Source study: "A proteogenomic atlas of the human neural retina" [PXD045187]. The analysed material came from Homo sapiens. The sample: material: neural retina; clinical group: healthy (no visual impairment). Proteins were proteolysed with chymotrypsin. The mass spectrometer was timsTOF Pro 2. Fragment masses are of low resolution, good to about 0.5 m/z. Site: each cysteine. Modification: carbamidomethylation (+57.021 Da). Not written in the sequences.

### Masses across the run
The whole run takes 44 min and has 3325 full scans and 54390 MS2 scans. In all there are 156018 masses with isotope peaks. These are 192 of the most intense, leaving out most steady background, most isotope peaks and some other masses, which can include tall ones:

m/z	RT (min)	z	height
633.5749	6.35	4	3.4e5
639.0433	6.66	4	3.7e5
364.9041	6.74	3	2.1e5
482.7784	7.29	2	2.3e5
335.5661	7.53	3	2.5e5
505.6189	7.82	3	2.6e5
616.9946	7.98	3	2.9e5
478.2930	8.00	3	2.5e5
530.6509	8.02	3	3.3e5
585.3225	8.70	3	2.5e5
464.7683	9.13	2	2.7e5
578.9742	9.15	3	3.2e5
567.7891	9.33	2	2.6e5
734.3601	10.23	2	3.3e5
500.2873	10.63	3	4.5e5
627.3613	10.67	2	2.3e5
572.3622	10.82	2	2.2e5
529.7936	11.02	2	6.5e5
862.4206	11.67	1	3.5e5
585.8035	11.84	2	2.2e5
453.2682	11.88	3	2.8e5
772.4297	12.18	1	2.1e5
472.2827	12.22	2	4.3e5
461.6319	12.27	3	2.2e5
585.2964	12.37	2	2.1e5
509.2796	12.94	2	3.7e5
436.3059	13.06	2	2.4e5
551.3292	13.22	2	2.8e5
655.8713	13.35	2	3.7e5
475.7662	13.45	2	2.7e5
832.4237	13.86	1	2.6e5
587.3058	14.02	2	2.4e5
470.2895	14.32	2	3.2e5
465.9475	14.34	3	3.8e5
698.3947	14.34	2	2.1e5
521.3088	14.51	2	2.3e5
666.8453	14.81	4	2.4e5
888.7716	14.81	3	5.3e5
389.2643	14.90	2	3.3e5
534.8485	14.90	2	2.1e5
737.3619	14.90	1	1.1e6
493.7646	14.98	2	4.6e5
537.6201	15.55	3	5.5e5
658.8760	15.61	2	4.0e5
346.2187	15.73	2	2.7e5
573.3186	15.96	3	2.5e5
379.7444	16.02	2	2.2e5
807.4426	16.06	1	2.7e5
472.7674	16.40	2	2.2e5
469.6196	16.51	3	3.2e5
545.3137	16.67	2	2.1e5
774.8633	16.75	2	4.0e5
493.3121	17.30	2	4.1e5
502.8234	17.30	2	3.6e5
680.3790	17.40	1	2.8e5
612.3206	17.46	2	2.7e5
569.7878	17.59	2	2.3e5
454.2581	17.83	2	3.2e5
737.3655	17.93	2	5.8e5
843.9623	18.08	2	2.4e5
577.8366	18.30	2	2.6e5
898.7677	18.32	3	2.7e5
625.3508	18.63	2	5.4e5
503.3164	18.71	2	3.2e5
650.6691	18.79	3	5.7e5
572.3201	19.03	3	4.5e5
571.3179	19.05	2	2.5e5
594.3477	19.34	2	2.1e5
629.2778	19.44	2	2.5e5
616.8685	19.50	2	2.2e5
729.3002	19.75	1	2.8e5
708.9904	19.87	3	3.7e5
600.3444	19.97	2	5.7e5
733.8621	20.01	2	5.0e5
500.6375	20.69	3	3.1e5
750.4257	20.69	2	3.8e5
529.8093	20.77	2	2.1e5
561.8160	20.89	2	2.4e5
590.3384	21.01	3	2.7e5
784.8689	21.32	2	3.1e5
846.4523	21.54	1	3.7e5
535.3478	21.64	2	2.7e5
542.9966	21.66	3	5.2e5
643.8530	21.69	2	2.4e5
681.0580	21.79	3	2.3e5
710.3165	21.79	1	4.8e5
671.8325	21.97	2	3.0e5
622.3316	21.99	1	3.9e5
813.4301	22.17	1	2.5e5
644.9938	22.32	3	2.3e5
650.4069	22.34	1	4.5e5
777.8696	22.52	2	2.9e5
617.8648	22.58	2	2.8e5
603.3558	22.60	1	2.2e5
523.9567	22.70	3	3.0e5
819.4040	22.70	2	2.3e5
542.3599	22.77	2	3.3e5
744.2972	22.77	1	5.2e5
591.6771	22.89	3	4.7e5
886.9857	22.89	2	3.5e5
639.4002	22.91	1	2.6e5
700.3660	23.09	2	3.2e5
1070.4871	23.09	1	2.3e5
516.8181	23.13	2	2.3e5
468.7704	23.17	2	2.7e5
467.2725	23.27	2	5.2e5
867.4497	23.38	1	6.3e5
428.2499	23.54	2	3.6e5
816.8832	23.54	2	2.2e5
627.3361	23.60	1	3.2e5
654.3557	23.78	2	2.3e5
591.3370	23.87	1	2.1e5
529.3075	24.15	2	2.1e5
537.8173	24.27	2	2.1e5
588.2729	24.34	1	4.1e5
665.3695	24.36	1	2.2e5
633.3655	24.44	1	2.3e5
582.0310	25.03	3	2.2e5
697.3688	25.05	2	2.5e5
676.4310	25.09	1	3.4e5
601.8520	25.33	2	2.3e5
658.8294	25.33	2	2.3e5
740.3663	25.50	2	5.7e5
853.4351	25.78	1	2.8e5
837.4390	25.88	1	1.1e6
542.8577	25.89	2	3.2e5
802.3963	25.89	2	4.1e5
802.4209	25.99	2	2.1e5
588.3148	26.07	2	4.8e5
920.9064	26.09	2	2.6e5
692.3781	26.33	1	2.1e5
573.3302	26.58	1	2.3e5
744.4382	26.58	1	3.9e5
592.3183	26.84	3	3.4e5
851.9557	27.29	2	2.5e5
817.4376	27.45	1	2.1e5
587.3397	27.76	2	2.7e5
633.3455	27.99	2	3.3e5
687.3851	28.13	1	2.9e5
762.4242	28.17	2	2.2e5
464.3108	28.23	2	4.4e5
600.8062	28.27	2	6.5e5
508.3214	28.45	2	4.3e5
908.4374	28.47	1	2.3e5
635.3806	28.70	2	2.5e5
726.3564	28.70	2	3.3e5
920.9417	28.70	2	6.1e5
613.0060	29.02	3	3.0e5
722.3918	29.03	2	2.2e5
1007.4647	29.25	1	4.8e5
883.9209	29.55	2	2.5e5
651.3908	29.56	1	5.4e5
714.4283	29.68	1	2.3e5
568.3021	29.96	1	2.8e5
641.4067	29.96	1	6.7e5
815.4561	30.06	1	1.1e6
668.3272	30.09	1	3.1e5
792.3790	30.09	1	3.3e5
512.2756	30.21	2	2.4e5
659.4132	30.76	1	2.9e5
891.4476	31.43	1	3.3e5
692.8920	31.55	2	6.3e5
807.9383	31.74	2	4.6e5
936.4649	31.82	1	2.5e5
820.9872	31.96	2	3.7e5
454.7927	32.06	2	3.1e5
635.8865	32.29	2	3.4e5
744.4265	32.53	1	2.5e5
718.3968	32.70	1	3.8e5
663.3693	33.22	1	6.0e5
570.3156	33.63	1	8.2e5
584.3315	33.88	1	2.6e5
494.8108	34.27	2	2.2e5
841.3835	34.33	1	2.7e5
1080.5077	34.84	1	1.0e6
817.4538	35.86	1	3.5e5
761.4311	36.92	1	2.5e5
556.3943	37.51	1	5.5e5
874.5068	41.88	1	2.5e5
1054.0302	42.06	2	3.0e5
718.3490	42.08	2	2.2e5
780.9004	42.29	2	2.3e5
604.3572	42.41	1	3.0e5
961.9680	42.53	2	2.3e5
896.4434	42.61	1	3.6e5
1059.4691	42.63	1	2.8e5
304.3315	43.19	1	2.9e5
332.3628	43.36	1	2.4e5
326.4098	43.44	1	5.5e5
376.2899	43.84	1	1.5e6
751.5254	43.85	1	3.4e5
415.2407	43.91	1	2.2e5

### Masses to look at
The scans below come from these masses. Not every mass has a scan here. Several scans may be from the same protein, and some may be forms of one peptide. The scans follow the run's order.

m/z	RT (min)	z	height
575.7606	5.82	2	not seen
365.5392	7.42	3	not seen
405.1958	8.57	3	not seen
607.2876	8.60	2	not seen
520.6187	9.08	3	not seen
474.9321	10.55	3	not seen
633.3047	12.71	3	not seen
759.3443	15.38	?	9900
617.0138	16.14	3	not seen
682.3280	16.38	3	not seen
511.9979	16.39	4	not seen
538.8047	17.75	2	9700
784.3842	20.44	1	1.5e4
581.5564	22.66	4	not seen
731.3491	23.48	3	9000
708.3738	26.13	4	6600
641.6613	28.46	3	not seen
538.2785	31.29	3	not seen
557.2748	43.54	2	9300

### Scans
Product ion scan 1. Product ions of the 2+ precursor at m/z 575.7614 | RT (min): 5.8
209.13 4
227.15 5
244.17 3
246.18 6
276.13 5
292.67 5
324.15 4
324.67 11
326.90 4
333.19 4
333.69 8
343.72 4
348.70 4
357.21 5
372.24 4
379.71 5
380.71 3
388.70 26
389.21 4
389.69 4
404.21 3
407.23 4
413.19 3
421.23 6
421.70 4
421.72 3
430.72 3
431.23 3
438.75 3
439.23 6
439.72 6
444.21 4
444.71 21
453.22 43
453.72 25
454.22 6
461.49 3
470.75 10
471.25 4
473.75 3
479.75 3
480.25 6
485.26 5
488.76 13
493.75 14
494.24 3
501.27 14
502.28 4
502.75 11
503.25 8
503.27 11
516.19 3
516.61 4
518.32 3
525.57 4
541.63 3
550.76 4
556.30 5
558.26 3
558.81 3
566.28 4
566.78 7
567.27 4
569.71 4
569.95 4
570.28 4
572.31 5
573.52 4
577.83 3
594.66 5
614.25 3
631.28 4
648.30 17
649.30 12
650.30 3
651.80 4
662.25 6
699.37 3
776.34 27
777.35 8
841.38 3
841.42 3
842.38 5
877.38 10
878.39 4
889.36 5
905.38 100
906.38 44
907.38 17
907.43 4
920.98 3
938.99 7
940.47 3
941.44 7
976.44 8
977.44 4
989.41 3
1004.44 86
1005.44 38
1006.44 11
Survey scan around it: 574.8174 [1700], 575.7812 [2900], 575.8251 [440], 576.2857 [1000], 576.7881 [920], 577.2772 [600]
Peak assignments:
246.18,y2 +VQ
503.27,y4 +QE
907.38,y7 +QEM[+15.9949]
244.17,b2 +SR
372.24,b3 +Q
501.27,b4 +E
648.30,b5 +M[+15.9949]
324.67,b5++
776.34,b6 +Q
388.70,b6++
905.38,b7 +E
453.22,b7++
1004.44,b8 +V
502.75,b8++
357.21,y3-H2O
485.26,y4-H2O
889.36,y7-H2O
227.15,b2-NH3
631.28,b5-NH3
877.38,a7
502.28,b4 iso1
777.35,b6 iso1
906.38,b7 iso1
1005.44,b8 iso1
Candidate: SRQEM[+15.9949]QEVQ
Confidence in the match: 99%

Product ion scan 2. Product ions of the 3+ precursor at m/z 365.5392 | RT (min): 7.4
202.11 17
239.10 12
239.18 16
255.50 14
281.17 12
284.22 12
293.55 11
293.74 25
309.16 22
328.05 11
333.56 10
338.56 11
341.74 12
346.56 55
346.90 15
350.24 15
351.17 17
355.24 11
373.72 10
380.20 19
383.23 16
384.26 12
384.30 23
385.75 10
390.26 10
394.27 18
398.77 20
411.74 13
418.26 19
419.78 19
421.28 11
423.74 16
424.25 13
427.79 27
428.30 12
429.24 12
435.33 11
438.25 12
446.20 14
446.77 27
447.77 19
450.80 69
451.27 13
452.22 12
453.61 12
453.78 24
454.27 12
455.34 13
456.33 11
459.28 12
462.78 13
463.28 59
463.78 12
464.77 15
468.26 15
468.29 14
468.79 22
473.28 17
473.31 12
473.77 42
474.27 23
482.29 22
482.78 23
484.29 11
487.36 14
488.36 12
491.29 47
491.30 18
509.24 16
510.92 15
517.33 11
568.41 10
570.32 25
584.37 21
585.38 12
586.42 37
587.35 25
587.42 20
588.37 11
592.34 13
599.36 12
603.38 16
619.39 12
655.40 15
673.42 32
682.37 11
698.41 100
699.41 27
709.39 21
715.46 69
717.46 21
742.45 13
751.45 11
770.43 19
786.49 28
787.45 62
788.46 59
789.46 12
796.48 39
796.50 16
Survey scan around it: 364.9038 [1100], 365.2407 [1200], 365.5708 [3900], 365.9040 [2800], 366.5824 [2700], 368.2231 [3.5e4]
Peak assignments:
487.36,y4
586.42,y5 +V
293.74,y5++
715.46,y6 +E
786.49,y7 +A
450.80,y8++ +N
346.56,y9+++ +H
309.16,b3 +GHN
380.20,b4 +A
509.24,b5 +E
446.77,b8++ +VRK
482.29,b9++ +A
Candidate: GHNAEVRKAL
Confidence in the match: 99%

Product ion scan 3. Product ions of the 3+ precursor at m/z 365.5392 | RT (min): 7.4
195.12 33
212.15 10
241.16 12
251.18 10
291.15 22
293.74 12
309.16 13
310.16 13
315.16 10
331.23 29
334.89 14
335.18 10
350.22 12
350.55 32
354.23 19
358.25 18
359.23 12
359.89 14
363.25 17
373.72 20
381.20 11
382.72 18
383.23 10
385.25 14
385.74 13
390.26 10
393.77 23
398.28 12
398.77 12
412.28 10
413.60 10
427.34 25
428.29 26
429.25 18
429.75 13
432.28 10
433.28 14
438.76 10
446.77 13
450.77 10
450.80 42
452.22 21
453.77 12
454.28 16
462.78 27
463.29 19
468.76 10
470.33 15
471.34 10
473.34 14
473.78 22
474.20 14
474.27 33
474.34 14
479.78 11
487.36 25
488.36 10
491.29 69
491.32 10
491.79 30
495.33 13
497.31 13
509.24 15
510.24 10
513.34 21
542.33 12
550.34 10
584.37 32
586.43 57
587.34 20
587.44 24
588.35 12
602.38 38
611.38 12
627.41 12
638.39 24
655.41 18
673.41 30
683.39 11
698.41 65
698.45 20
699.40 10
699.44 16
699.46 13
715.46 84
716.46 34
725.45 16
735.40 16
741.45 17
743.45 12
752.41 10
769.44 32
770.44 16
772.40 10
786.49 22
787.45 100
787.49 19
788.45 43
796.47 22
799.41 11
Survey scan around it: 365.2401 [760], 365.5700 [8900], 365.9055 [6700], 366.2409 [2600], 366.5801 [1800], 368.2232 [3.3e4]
Same precursor as scan 2 and at about the same time. The peaks in common include scan 2's b5, b8++, y4, y5, y5++, y6, y7 and y8++.
Peak assignments:
331.23,y3 +KAL
487.36,y4 +R
586.43,y5 +V
293.74,y5++
715.46,y6 +E
358.25,y6++
786.49,y7 +A
393.77,y7++
450.80,y8++ +N
195.12,b2 +GH
309.16,b3 +N
509.24,b5 +AE
382.72,b7++ +VR
446.77,b8++ +K
470.33,y4-NH3
291.15,b3-H2O
488.36,y4 iso1
587.34,y5 iso1
716.46,y6 iso1
Candidate: GHNAEVRKAL
Confidence in the match: 99%

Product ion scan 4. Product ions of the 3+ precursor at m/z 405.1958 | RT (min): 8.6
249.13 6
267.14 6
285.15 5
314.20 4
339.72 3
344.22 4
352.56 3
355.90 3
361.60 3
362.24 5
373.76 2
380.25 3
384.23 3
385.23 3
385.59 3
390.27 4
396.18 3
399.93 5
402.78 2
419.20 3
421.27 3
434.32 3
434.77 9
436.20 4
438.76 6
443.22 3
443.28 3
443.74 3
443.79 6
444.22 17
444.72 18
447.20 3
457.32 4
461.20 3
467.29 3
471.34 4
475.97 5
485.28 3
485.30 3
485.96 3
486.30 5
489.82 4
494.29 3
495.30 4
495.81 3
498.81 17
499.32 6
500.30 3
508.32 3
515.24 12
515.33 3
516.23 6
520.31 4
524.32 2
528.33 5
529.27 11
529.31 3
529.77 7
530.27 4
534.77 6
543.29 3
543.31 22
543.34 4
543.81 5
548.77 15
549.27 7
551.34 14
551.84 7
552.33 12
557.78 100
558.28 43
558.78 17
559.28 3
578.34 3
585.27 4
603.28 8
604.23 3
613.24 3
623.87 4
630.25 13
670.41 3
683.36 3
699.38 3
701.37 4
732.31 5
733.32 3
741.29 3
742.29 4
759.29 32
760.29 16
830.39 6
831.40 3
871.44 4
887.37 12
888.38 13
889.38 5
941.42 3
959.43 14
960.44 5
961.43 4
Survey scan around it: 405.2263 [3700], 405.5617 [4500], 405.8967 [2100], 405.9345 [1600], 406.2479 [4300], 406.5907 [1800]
Peak assignments:
285.15,y2 +EH
515.24,y4 +TE
630.25,y5 +D
759.29,y6 +E
887.37,y7 +K
444.22,y7++
529.27,y9++ +GI
557.78,y10++ +G
699.38,b7
548.77,y10-H2O++
760.29,y6 iso1
Candidate: VGGIKEDTEEH
Confidence in the match: 99%

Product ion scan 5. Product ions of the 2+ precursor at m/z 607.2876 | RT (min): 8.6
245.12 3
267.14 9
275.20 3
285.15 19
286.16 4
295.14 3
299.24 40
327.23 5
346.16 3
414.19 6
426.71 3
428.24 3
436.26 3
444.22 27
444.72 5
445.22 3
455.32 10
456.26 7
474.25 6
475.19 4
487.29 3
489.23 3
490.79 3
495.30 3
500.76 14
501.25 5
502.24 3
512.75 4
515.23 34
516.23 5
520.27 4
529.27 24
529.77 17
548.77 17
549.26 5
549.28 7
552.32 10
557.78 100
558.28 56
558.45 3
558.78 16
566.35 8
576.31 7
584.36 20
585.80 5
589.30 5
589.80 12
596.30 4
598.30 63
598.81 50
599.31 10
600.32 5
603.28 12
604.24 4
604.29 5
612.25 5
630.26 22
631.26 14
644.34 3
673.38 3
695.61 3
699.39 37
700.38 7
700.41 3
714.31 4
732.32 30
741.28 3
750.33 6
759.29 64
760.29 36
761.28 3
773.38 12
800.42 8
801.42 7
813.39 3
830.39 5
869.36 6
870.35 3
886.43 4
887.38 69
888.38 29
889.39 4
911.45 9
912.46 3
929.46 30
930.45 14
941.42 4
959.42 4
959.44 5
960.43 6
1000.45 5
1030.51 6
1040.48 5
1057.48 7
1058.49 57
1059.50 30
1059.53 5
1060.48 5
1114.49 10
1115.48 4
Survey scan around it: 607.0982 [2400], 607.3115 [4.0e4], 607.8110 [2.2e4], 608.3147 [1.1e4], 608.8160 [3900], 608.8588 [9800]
The same neutral mass as scan 4, in a different charge state and at about the same time. Recurring here: that scan's y2, y4, y5, y6, y7, y7++, y9++ and y10++.
Peak assignments:
285.15,y2 +EH
414.19,y3 +E
515.23,y4 +T
630.26,y5 +D
759.29,y6 +E
887.38,y7 +K
444.22,y7++
1000.45,y8 +I
500.76,y8++
1057.48,y9 +G
529.27,y9++
1114.49,y10 +G
557.78,y10++
327.23,b4
455.32,b5 +K
584.36,b6 +E
699.39,b7 +D
800.42,b8 +T
929.46,b9 +E
1058.49,b10 +E
267.14,y2-H2O
612.25,y5-H2O
741.28,y6-H2O
869.36,y7-H2O
548.77,y10-H2O++
566.35,b6-H2O
911.45,b9-H2O
299.24,a4
1030.51,a10
598.30,p-H2O++
516.23,y4 iso1
700.38,b7 iso1
760.29,y6 iso1
888.38,y7 iso1
930.45,b9 iso1
1059.50,b10 iso1
1115.48,y10 iso1
Candidate: VGGIKEDTEEH
Confidence in the match: 99%

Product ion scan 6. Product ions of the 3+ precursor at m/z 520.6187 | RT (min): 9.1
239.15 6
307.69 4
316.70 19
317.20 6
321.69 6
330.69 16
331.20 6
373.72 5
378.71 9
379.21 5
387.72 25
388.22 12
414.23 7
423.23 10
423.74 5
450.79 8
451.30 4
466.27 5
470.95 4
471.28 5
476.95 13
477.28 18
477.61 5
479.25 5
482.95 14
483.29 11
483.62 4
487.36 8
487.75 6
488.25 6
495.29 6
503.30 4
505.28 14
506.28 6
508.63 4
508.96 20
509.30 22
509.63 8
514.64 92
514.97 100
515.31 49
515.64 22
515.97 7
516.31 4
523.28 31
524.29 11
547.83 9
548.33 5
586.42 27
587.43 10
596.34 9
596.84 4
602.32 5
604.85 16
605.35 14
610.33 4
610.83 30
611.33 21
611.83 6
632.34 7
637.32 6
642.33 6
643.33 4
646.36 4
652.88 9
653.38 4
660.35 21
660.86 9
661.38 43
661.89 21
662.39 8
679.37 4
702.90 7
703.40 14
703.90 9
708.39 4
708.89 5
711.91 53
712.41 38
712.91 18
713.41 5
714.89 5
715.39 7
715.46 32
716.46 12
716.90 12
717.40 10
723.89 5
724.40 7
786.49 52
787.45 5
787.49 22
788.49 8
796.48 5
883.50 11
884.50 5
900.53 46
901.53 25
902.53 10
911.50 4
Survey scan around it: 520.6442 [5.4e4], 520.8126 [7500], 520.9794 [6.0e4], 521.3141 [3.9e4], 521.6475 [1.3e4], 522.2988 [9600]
Compared with scan 2, this peptide measures about 465.24 Da heavier. Recurring here: scan 2's y4, y5, y6, y7 and y8++. Shifted by that mass, divided by the ion's charge: that scan's b8++ to 679.37 (b12++ here), b9++ to 714.89 (b13++ here).
Peak assignments:
331.20,y3 +KAL
487.36,y4 +R
586.42,y5 +V
715.46,y6 +E
786.49,y7 +A
900.53,y8 +N
450.79,y8++
547.83,y10++ +GH
604.85,y11++ +N
661.38,y12++ +I
711.91,y13++ +T
239.15,b2 +HT
466.27,b4 +IN
523.28,b5 +G
660.35,b6 +H
330.69,b6++
387.72,b7++ +N
423.23,b8++ +A
487.75,b9++ +E
679.37,b12++ +VRK
714.89,b13++ +A
883.50,y8-NH3
505.28,b5-H2O
642.33,b6-H2O
378.71,b7-H2O++
514.97,p-H2O+++
524.29,b5 iso1
587.43,y5 iso1
716.46,y6 iso1
787.45,y7 iso1
884.50,y8-NH3 iso1
901.53,y8 iso1
Candidate: HTINGHNAEVRKAL
Confidence in the match: 99%

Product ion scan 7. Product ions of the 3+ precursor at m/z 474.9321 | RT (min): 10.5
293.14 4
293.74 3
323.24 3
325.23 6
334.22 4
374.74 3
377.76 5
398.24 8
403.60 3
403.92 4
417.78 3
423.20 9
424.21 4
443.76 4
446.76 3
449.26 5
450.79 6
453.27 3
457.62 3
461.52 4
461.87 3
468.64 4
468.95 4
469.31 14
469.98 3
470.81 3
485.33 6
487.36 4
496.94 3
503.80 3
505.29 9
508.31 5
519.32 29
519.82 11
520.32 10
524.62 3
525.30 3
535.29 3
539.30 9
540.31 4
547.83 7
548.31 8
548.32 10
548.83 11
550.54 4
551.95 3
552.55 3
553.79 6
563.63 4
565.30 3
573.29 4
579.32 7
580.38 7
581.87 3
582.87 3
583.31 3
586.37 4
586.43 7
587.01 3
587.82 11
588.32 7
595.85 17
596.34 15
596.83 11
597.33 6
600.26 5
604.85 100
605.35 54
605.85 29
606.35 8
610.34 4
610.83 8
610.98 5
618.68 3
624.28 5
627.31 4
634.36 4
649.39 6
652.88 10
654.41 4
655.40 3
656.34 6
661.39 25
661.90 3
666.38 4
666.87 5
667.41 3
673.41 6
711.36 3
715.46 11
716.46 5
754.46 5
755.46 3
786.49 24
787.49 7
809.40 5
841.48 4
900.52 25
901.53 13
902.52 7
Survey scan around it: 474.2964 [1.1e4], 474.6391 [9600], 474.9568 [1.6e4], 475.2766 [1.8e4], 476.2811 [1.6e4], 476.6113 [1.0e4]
Against scan 6, the neutral mass is about 137.06 Da lighter. The peaks in common include that scan's y4, y5, y6, y7, y8, y11++ and y12++. Moved by the same mass, divided by the ion's charge: scan 6's b12++ to 610.83 (b11++ here).
Peak assignments:
487.36,y4
586.43,y5 +V
715.46,y6 +E
786.49,y7 +A
900.52,y8 +N
519.32,y9++ +H
604.85,y11++ +NG
661.39,y12++ +I
610.83,b11++
595.85,y11-H2O++
505.29,b5-H2O
716.46,y6 iso1
787.49,y7 iso1
901.53,y8 iso1
Candidate: TINGHNAEVRKAL
Confidence in the match: 99%

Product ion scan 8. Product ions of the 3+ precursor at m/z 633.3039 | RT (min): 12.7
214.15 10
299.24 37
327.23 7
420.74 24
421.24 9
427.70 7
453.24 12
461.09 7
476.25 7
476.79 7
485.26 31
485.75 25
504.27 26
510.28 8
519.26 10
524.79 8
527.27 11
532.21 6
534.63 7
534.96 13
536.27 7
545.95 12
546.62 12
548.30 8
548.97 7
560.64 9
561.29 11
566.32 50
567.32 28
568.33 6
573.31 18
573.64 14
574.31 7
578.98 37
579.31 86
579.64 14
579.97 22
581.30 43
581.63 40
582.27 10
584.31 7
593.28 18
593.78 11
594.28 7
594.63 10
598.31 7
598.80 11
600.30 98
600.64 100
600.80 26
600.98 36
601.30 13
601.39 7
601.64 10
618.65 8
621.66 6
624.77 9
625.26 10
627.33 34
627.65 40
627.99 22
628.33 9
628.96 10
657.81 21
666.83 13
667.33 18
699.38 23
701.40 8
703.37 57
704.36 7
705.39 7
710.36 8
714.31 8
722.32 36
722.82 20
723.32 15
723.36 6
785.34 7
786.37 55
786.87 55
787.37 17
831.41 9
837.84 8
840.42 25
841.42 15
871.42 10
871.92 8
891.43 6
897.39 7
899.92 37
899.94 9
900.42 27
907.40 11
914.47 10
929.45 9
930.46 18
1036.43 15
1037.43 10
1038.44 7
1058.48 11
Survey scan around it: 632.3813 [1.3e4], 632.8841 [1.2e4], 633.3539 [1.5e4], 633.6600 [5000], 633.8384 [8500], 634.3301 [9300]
Against scan 4, this peptide measures about 684.32 Da heavier. Shared peaks include that scan's b7. Shifted by that mass, divided by the ion's charge: scan 4's y7++ to 786.37 (y12++ here), y9++ to 871.42 (y14++ here), y10++ to 899.92 (y15++ here).
Peak assignments:
453.24,y3 +RDY
566.32,y4 +L
703.37,y5 +H
840.42,y6 +H
485.26,y7++ +E
600.30,y9++ +TE
722.32,y11++ +ED
786.37,y12++ +K
871.42,y14++ +GI
581.30,y14+++
899.92,y15++ +G
214.15,b3 +VGG
327.23,b4 +I
584.31,b6 +KE
699.38,b7 +D
929.45,b9 +TE
1058.48,b10 +E
598.31,b11++ +H
666.83,b12++ +H
548.30,y4-H2O
657.81,y10++ or b12-H2O++
627.65,p-H2O+++
704.36,y5 iso1
841.42,y6 iso1
Candidate: VGGIKEDTEEHHLRDY
Confidence in the match: 99%

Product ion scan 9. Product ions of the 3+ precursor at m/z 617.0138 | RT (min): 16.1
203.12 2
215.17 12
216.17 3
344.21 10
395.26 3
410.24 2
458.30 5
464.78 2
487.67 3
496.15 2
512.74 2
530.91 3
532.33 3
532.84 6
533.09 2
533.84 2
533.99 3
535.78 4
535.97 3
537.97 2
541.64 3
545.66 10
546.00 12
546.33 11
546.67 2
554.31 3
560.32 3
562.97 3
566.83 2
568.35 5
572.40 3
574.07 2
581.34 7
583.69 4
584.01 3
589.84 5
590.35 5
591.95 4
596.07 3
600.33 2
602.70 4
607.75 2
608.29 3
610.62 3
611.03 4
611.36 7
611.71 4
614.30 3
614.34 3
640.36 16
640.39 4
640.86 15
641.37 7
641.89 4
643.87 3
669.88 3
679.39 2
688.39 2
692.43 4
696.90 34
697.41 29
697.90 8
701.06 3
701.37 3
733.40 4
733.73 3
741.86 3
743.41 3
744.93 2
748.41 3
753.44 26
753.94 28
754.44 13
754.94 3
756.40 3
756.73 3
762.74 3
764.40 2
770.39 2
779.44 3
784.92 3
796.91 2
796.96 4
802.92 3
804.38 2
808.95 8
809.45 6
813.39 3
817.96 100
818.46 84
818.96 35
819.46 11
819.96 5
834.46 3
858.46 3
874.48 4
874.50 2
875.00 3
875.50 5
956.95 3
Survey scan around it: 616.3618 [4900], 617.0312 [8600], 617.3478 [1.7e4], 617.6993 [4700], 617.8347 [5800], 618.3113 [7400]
Peak assignments:
692.43,y6
779.44,y7 +S
640.36,y11++
696.90,y12++ +I
753.44,y13++ +I
817.96,y14++ +E
546.00,y14+++
215.17,b2 +TI
344.21,b3 +E
Candidate: TIEIITDRQSGKKRGF
Confidence in the match: 99%

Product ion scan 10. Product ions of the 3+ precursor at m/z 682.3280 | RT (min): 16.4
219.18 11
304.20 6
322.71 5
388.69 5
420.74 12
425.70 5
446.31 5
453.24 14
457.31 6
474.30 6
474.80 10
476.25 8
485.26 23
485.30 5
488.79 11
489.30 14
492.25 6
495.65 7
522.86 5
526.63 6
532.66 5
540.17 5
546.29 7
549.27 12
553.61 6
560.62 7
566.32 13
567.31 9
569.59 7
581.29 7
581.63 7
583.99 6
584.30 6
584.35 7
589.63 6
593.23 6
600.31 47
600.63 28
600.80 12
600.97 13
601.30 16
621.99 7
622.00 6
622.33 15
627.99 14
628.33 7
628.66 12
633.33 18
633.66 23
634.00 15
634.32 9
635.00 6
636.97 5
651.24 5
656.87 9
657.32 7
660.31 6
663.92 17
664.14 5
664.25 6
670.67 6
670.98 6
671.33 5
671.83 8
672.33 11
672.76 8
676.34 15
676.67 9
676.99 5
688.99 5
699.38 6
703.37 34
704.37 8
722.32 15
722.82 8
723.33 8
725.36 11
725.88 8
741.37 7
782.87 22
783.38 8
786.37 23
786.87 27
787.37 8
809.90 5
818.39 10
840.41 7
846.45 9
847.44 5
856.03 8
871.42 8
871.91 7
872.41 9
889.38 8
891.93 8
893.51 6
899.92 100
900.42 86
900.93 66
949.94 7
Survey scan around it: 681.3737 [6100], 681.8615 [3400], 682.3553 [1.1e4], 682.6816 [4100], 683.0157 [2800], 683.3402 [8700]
Against scan 8, this peptide measures about 147.07 Da heavier. The peaks in common include scan 8's y4, y5, y6, y7++, y9++, y11++, y12++ and y15++. Shifted by that mass, divided by the ion's charge: scan 8's b7 to 846.45 (b8 here), b11++ to 671.83 (b12++ here).
Peak assignments:
453.24,y3 +RDY
566.32,y4 +L
703.37,y5 +H
840.41,y6 +H
420.74,y6++
485.26,y7++ +E
600.31,y9++ +TE
722.32,y11++ +ED
786.37,y12++ +K
899.92,y15++ +GGI
633.66,y16+++ +V
304.20,b3 +FVG
846.45,b8
671.83,b12++
219.18,a2
676.67,p-H2O+++
704.37,y5 iso1
847.44,b8 iso1
Candidate: FVGGIKEDTEEHHLRDY
Confidence in the match: 99%

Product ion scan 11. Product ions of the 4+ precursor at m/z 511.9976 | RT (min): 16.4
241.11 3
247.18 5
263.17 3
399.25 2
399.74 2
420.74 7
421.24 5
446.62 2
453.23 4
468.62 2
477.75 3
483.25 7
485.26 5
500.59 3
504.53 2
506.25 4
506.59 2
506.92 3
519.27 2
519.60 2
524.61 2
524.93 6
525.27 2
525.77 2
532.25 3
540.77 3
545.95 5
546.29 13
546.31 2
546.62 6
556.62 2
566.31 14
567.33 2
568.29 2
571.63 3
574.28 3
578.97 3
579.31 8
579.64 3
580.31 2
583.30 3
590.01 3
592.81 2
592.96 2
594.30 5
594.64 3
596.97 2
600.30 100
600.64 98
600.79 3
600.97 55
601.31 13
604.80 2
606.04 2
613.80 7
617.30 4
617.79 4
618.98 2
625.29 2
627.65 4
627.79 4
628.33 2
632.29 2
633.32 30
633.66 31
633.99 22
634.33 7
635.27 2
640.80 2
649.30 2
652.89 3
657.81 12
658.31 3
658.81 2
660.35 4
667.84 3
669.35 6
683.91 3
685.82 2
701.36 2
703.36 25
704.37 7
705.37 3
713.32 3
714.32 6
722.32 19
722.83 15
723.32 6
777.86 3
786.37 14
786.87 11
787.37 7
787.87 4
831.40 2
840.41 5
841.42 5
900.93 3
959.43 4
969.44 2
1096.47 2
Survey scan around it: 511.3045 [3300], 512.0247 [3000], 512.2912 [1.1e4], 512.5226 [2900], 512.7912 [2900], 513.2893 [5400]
Same neutral mass as scan 10, in a different charge state and at about the same time. The peaks in common include scan 10's y3, y4, y5, y6, y9++, y11++, y12++ and y16+++.
Peak assignments:
453.23,y3 +RDY
566.31,y4 +L
703.36,y5 +H
840.41,y6 +H
969.44,y7 +E
600.30,y9++ +TE
657.81,y10++ +D
722.32,y11++ +E
786.37,y12++ +K
633.66,y16+++
247.18,b2 +FV
567.33,y4 iso1
704.37,y5 iso1
Candidate: FVGGIKEDTEEHHLRDY
Confidence in the match: 99%

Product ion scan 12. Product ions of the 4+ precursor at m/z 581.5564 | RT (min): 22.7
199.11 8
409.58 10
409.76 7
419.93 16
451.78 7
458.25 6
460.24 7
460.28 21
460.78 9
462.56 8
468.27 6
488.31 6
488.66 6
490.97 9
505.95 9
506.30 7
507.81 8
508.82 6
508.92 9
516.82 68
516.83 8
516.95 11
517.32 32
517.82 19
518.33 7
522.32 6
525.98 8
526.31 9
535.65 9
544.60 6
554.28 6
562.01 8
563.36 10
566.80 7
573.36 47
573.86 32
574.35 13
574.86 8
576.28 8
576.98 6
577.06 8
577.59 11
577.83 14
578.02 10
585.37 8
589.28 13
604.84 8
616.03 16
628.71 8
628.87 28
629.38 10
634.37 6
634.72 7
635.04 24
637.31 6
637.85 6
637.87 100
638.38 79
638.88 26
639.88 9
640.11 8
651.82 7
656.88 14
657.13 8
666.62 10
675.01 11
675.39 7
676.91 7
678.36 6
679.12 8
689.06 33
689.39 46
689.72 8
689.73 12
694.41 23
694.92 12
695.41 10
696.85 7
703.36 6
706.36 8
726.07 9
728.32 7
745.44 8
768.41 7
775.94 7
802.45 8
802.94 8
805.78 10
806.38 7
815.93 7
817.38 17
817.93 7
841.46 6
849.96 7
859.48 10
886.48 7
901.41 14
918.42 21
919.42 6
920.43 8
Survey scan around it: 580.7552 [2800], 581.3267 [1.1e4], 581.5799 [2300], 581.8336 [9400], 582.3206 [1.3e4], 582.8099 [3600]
Peak assignments:
516.82,y9++
573.36,y10++ +I
637.87,y11++ +E
689.39,y18+++
589.28,b5-H2O
817.38,b7-H2O
918.42,b8-H2O
Candidate: EEYGKIDTIEIITDRQSGKK
Confidence in the match: 99%

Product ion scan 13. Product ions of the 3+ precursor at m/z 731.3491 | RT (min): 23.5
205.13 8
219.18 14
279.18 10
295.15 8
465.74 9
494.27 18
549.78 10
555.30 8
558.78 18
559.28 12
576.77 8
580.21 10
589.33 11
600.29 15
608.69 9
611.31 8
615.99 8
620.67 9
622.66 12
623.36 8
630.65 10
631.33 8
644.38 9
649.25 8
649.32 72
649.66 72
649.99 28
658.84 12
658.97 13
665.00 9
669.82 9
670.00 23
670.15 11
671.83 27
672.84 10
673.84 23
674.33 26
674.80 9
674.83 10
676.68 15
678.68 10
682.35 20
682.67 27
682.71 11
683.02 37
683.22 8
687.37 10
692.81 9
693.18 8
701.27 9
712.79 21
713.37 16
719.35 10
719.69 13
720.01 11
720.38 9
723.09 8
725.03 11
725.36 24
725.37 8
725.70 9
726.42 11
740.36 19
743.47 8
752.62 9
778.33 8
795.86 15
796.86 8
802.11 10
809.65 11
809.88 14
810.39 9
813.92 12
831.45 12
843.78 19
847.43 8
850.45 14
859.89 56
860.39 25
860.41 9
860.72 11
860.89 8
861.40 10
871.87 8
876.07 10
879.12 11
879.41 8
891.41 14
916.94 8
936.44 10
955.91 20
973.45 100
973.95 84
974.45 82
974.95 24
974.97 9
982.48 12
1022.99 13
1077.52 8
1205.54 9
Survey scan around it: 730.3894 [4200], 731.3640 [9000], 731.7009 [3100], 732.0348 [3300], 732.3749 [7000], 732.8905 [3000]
Compared with scan 10, the neutral mass is about 147.06 Da heavier. The peaks in common include that scan's b12++. Moved by the same mass, divided by the ion's charge: that scan's y3 to 600.29 (y4 here), y4 to 713.37 (y5 here), y5 to 850.45 (y6 here), y9++ to 673.84 (y10++ here), y11++ to 795.86 (y12++ here).
Peak assignments:
600.29,y4
713.37,y5 +L
850.45,y6 +H
623.36,y9++ +EEH
673.84,y10++ +T
795.86,y12++ +ED
859.89,y13++ +K
611.31,y14+++ +I
973.45,y16++ +GG
649.66,y16+++
1022.99,y17++ +V
1205.54,b11
671.83,b12++ +H
740.36,b13++ +H
219.18,a2
Candidate: FVGGIKEDTEEHHLRDYF
Confidence in the match: 99%

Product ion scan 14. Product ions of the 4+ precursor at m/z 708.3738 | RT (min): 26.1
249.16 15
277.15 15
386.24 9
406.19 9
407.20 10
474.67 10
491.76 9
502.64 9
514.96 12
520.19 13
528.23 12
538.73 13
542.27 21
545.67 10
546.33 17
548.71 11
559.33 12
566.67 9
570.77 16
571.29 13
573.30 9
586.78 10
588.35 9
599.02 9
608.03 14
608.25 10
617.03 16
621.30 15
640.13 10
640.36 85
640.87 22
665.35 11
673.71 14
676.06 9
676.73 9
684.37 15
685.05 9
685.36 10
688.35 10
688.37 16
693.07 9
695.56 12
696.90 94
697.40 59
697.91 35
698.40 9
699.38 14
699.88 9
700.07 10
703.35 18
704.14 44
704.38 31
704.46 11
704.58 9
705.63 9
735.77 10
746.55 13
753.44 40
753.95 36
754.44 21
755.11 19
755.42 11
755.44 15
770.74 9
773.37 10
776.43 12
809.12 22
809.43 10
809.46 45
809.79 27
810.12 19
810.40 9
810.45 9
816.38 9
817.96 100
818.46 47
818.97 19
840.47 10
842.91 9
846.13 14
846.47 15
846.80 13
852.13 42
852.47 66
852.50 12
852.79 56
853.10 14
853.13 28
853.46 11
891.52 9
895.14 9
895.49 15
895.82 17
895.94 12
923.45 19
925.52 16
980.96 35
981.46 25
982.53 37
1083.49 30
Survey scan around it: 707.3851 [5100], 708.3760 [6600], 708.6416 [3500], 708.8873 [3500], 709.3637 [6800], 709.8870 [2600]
Relative to scan 9, the neutral mass is about 981.45 Da heavier. Shared peaks include scan 9's y11++, y12++, y13++ and y14++.
Peak assignments:
640.36,y11++
696.90,y12++ +I
753.44,y13++ +I
817.96,y14++ +E
809.46,y21+++
852.47,y22+++ +E
277.15,b2 +FE
406.19,b3 +E
1083.49,b9
599.02,b10++ +I
776.43,b13++ +EII
608.25,b5-H2O
249.16,a2
982.53,b8 or y17++
704.14,p-H2O++++
Candidate: FEEYGKIDTIEIITDRQSGKKRGF
Confidence in the match: 99%

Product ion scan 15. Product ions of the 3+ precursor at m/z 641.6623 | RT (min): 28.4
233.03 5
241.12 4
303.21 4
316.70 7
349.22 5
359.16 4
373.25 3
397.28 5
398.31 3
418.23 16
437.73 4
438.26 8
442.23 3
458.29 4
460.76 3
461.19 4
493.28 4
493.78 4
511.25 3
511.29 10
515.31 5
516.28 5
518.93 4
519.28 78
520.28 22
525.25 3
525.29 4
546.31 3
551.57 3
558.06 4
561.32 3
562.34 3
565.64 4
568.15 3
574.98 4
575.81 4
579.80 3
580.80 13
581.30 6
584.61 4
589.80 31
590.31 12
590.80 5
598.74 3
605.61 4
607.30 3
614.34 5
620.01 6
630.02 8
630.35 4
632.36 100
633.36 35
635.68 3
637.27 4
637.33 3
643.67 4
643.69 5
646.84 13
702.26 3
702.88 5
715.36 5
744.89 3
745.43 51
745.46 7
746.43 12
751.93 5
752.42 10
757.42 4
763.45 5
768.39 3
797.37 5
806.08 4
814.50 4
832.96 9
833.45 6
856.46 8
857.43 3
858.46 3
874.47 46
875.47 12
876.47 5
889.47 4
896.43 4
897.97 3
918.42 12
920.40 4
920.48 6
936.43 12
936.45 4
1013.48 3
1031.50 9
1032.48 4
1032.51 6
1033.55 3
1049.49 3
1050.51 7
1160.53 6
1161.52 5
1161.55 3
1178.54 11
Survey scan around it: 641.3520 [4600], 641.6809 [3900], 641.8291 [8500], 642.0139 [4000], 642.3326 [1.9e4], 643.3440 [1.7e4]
Peak assignments:
303.21,y2 +RQ
418.23,y3 +D
519.28,y4 +T
632.36,y5 +I
745.43,y6 +I
874.47,y7 +E
832.96,y14++
607.30,b5
936.43,b8 +IDT
1049.49,b9 +I
525.29,b9++
1178.54,b10 +E
589.80,b10++
702.88,b12++ +II
614.34,y5-H2O
856.46,y7-H2O
241.12,b2-H2O
461.19,b4-H2O
918.42,b8-H2O
1031.50,b9-H2O
580.80,b10-H2O++
520.28,y4 iso1
633.36,y5 iso1
875.47,y7 iso1
Candidate: EEYGKIDTIEIITDRQ
Confidence in the match: 99%

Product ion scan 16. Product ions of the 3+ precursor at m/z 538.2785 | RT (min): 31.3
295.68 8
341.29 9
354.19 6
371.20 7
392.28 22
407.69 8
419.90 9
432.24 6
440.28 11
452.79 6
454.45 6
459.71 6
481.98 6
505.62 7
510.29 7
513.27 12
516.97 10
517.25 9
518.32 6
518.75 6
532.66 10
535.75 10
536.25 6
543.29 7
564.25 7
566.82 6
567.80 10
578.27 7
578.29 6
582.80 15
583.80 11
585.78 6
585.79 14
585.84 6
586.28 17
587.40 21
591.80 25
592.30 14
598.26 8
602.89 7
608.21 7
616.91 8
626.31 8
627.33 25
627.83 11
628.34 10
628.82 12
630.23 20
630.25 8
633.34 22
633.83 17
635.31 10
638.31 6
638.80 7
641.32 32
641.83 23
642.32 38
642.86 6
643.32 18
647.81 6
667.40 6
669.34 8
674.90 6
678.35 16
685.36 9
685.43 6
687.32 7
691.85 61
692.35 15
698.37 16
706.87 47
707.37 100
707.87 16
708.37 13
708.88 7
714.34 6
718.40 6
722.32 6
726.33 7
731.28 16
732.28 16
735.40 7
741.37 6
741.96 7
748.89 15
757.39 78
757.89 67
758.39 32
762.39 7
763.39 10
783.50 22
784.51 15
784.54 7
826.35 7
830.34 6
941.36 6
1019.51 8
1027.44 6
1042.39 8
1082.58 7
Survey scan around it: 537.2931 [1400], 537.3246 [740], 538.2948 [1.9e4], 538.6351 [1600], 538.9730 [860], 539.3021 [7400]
Peak assignments:
587.40,y5
783.50,y7 +PV
392.28,y7++
633.34,y11++
706.87,y12++ +F
757.39,y13++ +T
578.27,b5
830.34,b7 +HD
635.31,b11++
691.85,b12++ +I
741.37,b13++ +V
532.66,p-H2O+++
Candidate: VTFDDHDPVDKIVL
Confidence in the match: 99%

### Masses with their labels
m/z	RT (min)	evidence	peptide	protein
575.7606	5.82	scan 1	SRQEM[+15.9949]QEVQ	HNRNPA2B1
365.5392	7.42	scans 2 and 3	GHNAEVRKAL	HNRNPA2B1
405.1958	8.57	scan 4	VGGIKEDTEEH	HNRNPA2B1 (or a close relative)
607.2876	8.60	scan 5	VGGIKEDTEEH	HNRNPA2B1 (or a close relative)
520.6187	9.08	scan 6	HTINGHNAEVRKAL	HNRNPA2B1
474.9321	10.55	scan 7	TINGHNAEVRKAL	HNRNPA2B1
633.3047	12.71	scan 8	VGGIKEDTEEHHLRDY	HNRNPA2B1 (or a close relative)
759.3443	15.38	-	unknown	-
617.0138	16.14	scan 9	TIEIITDRQSGKKRGF	HNRNPA2B1
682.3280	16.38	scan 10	FVGGIKEDTEEHHLRDY	HNRNPA2B1 (or a close relative)
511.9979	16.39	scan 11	FVGGIKEDTEEHHLRDY	HNRNPA2B1 (or a close relative)
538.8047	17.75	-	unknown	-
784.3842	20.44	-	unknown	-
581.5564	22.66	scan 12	EEYGKIDTIEIITDRQSGKK	HNRNPA2B1
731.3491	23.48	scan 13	FVGGIKEDTEEHHLRDYF	HNRNPA2B1 (or a close relative)
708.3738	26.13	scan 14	FEEYGKIDTIEIITDRQSGKKRGF	HNRNPA2B1
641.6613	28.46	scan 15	EEYGKIDTIEIITDRQ	HNRNPA2B1
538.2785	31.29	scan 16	VTFDDHDPVDKIVL	HNRNPA2B1
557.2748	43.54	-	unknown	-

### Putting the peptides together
- Scans 1, 2, 3, 4, 5, 6, 7, 8, 9, 10, 11, 12, 13, 14, 15 and 16: 13 peptides of Heterogeneous nuclear ribonucleoproteins A2/B1 (HNRNPA2B1, P22626). These scans cover residues 115-155, 158-171 and 175-197 of its 353 residues. 4 of the peptides could also come from a close relative.